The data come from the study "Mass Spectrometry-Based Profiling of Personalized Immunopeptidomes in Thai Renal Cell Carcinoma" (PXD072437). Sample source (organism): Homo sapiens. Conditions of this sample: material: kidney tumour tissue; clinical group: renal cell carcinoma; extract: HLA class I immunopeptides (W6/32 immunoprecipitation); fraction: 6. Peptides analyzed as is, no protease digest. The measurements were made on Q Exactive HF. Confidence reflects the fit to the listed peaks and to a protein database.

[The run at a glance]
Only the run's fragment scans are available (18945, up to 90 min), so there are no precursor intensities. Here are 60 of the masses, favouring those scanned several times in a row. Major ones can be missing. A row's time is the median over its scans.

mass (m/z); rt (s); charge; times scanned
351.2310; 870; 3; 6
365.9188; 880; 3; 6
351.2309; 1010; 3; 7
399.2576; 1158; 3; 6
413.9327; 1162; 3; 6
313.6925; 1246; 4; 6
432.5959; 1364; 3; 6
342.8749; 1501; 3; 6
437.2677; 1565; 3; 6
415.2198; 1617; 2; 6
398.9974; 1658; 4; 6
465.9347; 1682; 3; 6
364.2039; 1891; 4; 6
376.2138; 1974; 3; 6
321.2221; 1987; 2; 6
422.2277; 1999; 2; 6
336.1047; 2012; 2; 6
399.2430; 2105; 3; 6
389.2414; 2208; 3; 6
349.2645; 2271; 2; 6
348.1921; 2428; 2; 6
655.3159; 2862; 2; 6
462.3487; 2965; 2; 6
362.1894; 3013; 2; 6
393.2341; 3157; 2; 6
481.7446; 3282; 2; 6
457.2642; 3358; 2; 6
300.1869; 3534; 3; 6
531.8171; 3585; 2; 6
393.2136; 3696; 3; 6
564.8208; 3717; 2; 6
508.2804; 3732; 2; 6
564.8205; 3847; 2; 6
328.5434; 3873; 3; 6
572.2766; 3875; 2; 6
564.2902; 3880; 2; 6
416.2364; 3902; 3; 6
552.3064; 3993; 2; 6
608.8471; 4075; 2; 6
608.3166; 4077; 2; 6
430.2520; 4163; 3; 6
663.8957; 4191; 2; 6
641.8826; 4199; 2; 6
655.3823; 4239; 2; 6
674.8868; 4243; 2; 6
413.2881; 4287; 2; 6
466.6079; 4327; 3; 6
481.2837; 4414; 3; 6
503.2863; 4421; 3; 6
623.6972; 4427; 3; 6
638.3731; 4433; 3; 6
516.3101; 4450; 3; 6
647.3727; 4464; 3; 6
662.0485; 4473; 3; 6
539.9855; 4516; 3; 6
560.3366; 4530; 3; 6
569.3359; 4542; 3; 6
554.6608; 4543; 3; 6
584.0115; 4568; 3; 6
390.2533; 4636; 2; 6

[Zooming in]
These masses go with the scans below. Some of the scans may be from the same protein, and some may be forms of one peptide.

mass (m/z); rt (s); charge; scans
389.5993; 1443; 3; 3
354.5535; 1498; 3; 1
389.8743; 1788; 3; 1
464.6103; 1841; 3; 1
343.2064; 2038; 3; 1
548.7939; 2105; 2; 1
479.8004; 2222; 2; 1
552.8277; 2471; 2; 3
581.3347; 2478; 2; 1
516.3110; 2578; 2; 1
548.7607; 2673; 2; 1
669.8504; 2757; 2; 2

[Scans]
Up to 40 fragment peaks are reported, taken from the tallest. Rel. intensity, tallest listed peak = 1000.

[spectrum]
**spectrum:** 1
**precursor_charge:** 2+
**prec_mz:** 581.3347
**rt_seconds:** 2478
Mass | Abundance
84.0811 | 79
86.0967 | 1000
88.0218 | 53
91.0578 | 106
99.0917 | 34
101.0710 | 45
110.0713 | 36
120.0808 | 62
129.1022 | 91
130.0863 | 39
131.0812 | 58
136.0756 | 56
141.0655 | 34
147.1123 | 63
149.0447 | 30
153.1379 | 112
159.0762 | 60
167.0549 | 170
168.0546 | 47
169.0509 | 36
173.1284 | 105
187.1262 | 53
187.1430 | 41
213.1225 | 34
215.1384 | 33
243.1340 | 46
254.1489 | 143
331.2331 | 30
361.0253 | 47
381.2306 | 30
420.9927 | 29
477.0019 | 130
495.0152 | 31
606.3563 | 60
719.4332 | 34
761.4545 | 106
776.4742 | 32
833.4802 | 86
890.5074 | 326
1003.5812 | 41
Top hit: GTIGGGIFQAIK
Reliability: very high, 99%
Source protein: Mitochondrial import inner membrane translocase subunit Tim17-A (TIMM17A, Q99595)
Peak assignments: L/I immonium (86.10); y_9 (890.51); b_3-H2O (254.15); y_1-H2O (129.10); y_8 (833.48); K-NH3 immonium (84.08); y_1 (147.11); F immonium (120.08); y_5 (606.36); b_2 (159.08); a_2 (131.08); Q immonium (101.07); y_10 (1003.58); internal-TI-CO (187.14); y_1-NH3 (130.09); b_2-H2O (141.07); y_6 (719.43); internal-TI (215.14); y_7 (776.47); y_3 (331.23)

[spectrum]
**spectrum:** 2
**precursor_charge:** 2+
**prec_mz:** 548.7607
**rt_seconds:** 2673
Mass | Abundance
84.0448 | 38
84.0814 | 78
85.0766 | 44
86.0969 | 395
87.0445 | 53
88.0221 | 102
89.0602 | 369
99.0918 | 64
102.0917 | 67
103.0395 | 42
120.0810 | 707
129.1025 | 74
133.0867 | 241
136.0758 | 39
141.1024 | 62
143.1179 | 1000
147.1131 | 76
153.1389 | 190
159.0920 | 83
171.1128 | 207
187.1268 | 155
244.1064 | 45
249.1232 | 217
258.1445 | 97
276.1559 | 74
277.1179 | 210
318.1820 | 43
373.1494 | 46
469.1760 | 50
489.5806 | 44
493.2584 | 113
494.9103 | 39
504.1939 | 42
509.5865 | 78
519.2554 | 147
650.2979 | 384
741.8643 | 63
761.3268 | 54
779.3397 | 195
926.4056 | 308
Top hit: GIFEMGWEK
Reliability: very high, 99%
Source protein: Probable ATP-dependent RNA helicase DDX6 (DDX6, P26196)
Peak assignments: a_2 (143.12); F immonium (120.08); L/I immonium (86.10); y_5 (650.30); y_7 (926.41); internal-FE-CO (249.12); internal-FE (277.12); b_2 (171.11); y_6 (779.34); y_4 (519.26); y_2-H2O (258.14); W immonium (159.09); K-NH3 immonium (84.08); y_1 (147.11); y_1-H2O (129.10); y_2 (276.16); y_6-H2O (761.33); internal-GWE (373.15); internal-GW (244.11); b_3 (318.18); internal-EMGW (504.19); E-H2O immonium (84.04)

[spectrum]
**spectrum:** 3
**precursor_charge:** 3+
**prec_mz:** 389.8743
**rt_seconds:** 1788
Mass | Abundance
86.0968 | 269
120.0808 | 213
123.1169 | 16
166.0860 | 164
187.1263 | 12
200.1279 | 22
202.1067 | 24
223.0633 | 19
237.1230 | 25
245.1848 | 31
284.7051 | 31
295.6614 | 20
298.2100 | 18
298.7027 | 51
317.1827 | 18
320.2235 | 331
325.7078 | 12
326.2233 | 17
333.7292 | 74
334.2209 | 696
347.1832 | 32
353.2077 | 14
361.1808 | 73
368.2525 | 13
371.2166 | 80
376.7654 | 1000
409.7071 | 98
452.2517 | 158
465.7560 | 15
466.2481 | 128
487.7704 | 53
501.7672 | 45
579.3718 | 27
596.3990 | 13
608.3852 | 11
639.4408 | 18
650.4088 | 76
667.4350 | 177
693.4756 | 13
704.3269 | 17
Top hit: RRNYMPLAF
Reliability: very high, 99%
Source protein: Dynactin subunit 4 (DCTN4, Q9UJW0)
Peak assignments: L/I immonium (86.10); F immonium (120.08); y_1 (166.09); b_7^2 (466.25); b_6^2 (409.71); b_5^2 (361.18); b_8^2 (501.77); y_2 (237.12); b_4^2 (295.66); b_5-NH3 (704.33)

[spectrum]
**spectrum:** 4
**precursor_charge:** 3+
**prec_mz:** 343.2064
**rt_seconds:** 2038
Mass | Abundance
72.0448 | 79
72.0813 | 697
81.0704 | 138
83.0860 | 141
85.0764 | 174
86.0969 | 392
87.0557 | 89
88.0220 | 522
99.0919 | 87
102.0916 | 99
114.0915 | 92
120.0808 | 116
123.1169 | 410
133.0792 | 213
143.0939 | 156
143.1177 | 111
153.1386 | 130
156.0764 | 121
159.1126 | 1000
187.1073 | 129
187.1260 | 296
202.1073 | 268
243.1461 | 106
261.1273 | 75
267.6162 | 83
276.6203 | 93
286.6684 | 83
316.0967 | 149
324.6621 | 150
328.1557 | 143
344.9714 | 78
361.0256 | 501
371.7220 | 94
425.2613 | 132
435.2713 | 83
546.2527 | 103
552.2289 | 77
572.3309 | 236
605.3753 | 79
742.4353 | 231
Top hit: SVVGLFLRH
Reliability: very high, 99%
Source protein: Anaphase-promoting complex subunit 5 (ANAPC5, Q9UJX4)
Peak assignments: a_2 (159.11); V immonium (72.08); L/I immonium (86.10); y_4 (572.33); y_6 (742.44); y_3 (425.26); b_2 (187.11); y_1 (156.08); F immonium (120.08); y_6^2 (371.72); y_4^2 (286.67)

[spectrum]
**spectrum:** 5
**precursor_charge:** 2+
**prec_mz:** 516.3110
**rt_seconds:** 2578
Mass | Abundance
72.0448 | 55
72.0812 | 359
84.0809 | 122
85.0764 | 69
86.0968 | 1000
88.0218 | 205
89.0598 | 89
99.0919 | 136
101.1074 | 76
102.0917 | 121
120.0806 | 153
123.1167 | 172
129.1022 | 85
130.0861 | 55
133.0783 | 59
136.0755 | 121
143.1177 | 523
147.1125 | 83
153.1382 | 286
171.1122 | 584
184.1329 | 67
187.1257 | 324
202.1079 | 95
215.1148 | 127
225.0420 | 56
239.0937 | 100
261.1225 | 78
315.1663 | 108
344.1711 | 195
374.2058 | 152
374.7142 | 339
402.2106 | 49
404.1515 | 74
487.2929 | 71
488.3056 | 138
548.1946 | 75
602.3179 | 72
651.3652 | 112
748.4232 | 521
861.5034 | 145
Top hit: AVLPYLLDK
Reliability: very high, 99%
Source protein: Peroxisome biogenesis factor 10 (PEX10, O60683)
Peak assignments: L/I immonium (86.10); b_2 (171.11); a_2 (143.12); y_6 (748.42); V immonium (72.08); y_6^2 (374.71); internal-LPY (374.21); y_7 (861.50); y_4 (488.31); K-NH3 immonium (84.08); Y immonium (136.08); y_5 (651.37); y_1-H2O (129.10); y_1 (147.11); internal-PY (261.12); K immonium (101.11); internal-PYLLD (602.32); internal-LPYL (487.29); y_1-NH3 (130.09)

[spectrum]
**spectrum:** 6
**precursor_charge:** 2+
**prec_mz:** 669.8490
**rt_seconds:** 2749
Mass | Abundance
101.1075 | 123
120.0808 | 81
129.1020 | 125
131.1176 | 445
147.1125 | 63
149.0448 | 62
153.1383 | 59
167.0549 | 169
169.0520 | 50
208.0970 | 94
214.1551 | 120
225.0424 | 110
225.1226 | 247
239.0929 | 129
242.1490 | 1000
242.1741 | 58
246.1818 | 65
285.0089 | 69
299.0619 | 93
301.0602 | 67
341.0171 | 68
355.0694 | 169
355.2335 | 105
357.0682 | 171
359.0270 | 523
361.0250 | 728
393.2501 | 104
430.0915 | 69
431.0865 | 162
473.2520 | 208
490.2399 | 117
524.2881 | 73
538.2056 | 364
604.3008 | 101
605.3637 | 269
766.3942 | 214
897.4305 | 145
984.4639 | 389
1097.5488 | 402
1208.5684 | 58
Top hit: LQLSMGNAMFVK
Reliability: very high, 99%
Source protein: Alpha-1-antichymotrypsin (SERPINA3, P01011)
Peak assignments: b_2 (242.15); y_10 (1097.55); y_9 (984.46); b_2-NH3 (225.12); y_7 (766.39); y_8 (897.43); y_1-H2O (129.10); K immonium (101.11); a_2 (214.16); b_3 (355.23); y_3 (393.25); y_11-H2O^2 (604.30); F immonium (120.08); y_4 (524.29); y_2 (246.18); y_1 (147.11); y_11-NH3 (1208.57)

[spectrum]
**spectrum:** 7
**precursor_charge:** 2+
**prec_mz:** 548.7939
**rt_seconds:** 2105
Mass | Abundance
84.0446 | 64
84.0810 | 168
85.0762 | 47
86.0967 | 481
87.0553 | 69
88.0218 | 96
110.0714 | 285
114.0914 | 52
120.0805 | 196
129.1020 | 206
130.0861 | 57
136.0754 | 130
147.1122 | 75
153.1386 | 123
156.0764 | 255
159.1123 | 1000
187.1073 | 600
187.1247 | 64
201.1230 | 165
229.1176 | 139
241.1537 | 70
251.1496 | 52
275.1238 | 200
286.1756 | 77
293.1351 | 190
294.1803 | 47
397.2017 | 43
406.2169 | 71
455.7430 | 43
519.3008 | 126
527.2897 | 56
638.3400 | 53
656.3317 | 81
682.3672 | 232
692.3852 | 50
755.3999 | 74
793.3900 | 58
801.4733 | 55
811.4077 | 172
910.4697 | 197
Top hit: SVVEYLLHH
Reliability: very high, 99%
Source protein: Poly [ADP-ribose] polymerase tankyrase-1 (TNKS, O95271)
Peak assignments: a_2 (159.11); b_2 (187.11); L/I immonium (86.10); H immonium (110.07); y_1 (156.08); y_5 (682.37); y_2-H2O (275.12); y_7 (910.47); y_2 (293.14); y_6 (811.41); internal-VE-CO (201.12); internal-VE (229.12); Y immonium (136.08); y_4 (519.30); b_3 (286.18); y_3 (406.22); E-H2O immonium (84.04); y_6-H2O (793.39); internal-LH (251.15); y_7^2 (455.74)

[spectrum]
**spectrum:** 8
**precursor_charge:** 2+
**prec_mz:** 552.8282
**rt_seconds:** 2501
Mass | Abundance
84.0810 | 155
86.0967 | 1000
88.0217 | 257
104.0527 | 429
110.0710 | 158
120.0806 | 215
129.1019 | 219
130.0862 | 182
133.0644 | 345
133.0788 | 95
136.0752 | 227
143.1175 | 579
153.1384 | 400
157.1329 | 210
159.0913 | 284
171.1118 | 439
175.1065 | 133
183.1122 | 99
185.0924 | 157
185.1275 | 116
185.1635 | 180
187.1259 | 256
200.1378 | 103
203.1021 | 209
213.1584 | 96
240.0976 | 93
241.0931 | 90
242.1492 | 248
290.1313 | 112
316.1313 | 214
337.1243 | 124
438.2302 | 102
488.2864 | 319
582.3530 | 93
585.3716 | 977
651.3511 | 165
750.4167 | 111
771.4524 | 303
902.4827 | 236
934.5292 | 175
Top hit: AVAIVYPLMK
Reliability: very high, 99%
Source protein: Tuftelin-interacting protein 11 (TFIP11, Q9UBB9)
Peak assignments: L/I immonium (86.10); a_2 (143.12); b_2 (171.11); M immonium (104.05); y_4 (488.29); b_3 (242.15); Y immonium (136.08); y_1-H2O (129.10); y_1-NH3 (130.09); y_8 (934.53); y_5 (651.35); K-NH3 immonium (84.08); y_6 (750.42)

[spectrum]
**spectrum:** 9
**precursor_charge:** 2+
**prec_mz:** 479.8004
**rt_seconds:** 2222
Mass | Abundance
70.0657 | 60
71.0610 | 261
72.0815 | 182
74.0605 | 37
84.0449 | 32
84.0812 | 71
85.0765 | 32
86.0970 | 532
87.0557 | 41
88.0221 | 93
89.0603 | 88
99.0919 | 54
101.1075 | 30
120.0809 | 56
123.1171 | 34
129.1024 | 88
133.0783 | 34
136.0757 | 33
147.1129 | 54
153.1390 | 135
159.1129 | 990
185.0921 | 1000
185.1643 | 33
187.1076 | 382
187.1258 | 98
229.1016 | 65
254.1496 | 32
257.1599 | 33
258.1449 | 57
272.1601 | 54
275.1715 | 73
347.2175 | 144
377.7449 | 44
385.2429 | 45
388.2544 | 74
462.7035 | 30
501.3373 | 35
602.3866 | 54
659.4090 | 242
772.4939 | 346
Top hit: SVLGTLLQK
Reliability: very high, 99%
Source protein: Dual specificity protein phosphatase 9 (DUSP9, Q99956)
Peak assignments: a_2 (159.11); L/I immonium (86.10); b_2 (187.11); y_7 (772.49); y_6 (659.41); V immonium (72.08); y_1-H2O (129.10); y_3 (388.25); y_2 (275.17); K-NH3 immonium (84.08); y_2-NH3 (258.14); y_1 (147.11); internal-LGT (272.16); y_5 (602.39); internal-LGTL (385.24); y_7-H2O^2 (377.74); T immonium (74.06); y_4 (501.34); y_2-H2O (257.16); Q-NH3 immonium (84.04); internal-LGT-H2O (254.15); K immonium (101.11)

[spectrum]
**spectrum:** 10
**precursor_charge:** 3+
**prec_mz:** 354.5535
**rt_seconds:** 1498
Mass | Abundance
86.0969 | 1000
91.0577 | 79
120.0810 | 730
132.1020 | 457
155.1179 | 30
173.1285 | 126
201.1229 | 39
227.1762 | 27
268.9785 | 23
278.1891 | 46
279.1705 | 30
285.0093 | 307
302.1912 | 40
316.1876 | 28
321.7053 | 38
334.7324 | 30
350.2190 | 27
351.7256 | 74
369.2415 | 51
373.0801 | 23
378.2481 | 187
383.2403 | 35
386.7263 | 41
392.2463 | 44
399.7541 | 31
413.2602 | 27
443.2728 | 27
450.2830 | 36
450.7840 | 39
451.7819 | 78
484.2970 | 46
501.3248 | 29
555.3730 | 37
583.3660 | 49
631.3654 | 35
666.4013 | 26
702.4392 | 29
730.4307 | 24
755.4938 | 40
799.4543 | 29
Top hit: RQKAVSLFL
Reliability: very high, 98%
Source protein: Interferon alpha-inducible protein 6 (IFI6, P09912)
Peak assignments: L/I immonium (86.10); F immonium (120.08); y_1 (132.10); internal-SL-CO (173.13); b_5 (583.37); b_4 (484.30); b_7^2 (392.25); internal-SL (201.12); a_5 (555.37); b_7-H2O^2 (383.24); y_2 (279.17); b_3 (413.26)

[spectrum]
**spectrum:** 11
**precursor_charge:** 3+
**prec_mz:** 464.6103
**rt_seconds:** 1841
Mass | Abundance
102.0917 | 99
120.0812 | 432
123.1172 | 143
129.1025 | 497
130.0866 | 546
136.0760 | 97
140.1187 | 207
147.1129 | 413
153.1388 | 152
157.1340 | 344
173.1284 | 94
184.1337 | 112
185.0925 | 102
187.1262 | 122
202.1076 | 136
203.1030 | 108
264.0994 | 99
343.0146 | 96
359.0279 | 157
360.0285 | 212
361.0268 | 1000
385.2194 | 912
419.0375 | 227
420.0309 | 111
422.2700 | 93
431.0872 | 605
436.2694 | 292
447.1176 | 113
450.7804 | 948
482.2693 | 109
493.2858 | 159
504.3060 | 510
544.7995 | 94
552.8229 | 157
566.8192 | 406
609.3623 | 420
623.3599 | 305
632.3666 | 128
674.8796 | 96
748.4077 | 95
Top hit: RIDPFVRTFLK
Reliability: very high, 99%
Source protein: Dolichyl-diphosphooligosaccharide--protein glycosyltransferase 48 kDa subunit (DDOST, P39656)
Peak assignments: b_3 (385.22); y_1-NH3 (130.09); y_8^2 (504.31); y_1-H2O (129.10); F immonium (120.08); y_10-H2O^2 (609.36); y_1 (147.11); b_9^2 (566.82); b_10^2 (623.36); b_8^2 (493.29); b_4 (482.27)

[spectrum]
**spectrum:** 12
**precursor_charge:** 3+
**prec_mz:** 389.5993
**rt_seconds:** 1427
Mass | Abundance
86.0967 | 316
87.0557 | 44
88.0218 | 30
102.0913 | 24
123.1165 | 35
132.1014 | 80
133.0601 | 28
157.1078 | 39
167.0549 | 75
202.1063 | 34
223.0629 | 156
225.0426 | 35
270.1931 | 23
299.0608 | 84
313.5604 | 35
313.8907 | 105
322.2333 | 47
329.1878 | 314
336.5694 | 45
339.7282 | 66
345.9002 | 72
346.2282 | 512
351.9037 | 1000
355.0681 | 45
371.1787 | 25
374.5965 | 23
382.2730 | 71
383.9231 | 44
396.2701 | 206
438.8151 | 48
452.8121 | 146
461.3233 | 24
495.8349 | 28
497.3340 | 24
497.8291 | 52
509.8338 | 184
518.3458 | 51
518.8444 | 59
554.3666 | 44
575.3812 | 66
Top hit: RRIIRILNL
Reliability: high, 85%
Source protein: Conserved oligomeric Golgi complex subunit 5 (COG5, Q9UP83)
Peak assignments: L/I immonium (86.10); b_6-NH3^2 (396.27); b_8-NH3^2 (509.83); b_7-NH3^2 (452.81); y_1 (132.10); b_5-NH3^2 (339.73); b_8^2 iso1 (518.84); b_8^2 (518.35); N immonium (87.06); precursor-NH3^3 (383.92); b_2^2 (157.11); b_7^2 (461.32); y_8-NH3^2 (497.33); b_4^2 (270.19)

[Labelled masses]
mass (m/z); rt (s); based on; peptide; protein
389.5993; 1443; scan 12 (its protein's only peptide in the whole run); RRIIRILNL; COG5 (rests on one peptide)
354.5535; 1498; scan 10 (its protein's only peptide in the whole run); RQKAVSLFL; IFI6 (rests on one peptide)
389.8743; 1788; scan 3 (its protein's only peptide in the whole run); RRNYMPLAF; DCTN4 (rests on one peptide)
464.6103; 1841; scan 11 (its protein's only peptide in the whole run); RIDPFVRTFLK; DDOST (rests on one peptide)
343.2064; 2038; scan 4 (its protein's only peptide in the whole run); SVVGLFLRH; ANAPC5 (rests on one peptide)
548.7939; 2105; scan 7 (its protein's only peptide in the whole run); SVVEYLLHH; TNKS (rests on one peptide)
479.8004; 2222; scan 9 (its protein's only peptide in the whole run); SVLGTLLQK; DUSP9 (rests on one peptide)
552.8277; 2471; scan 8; AVAIVYPLMK; TFIP11
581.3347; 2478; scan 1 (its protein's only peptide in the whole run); GTIGGGIFQAIK; TIMM17A (rests on one peptide)
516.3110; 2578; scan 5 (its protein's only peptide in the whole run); AVLPYLLDK; PEX10 (rests on one peptide)
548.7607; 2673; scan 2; GIFEMGWEK; DDX6
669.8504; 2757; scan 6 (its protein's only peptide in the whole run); LQLSMGNAMFVK; SERPINA3 (rests on one peptide)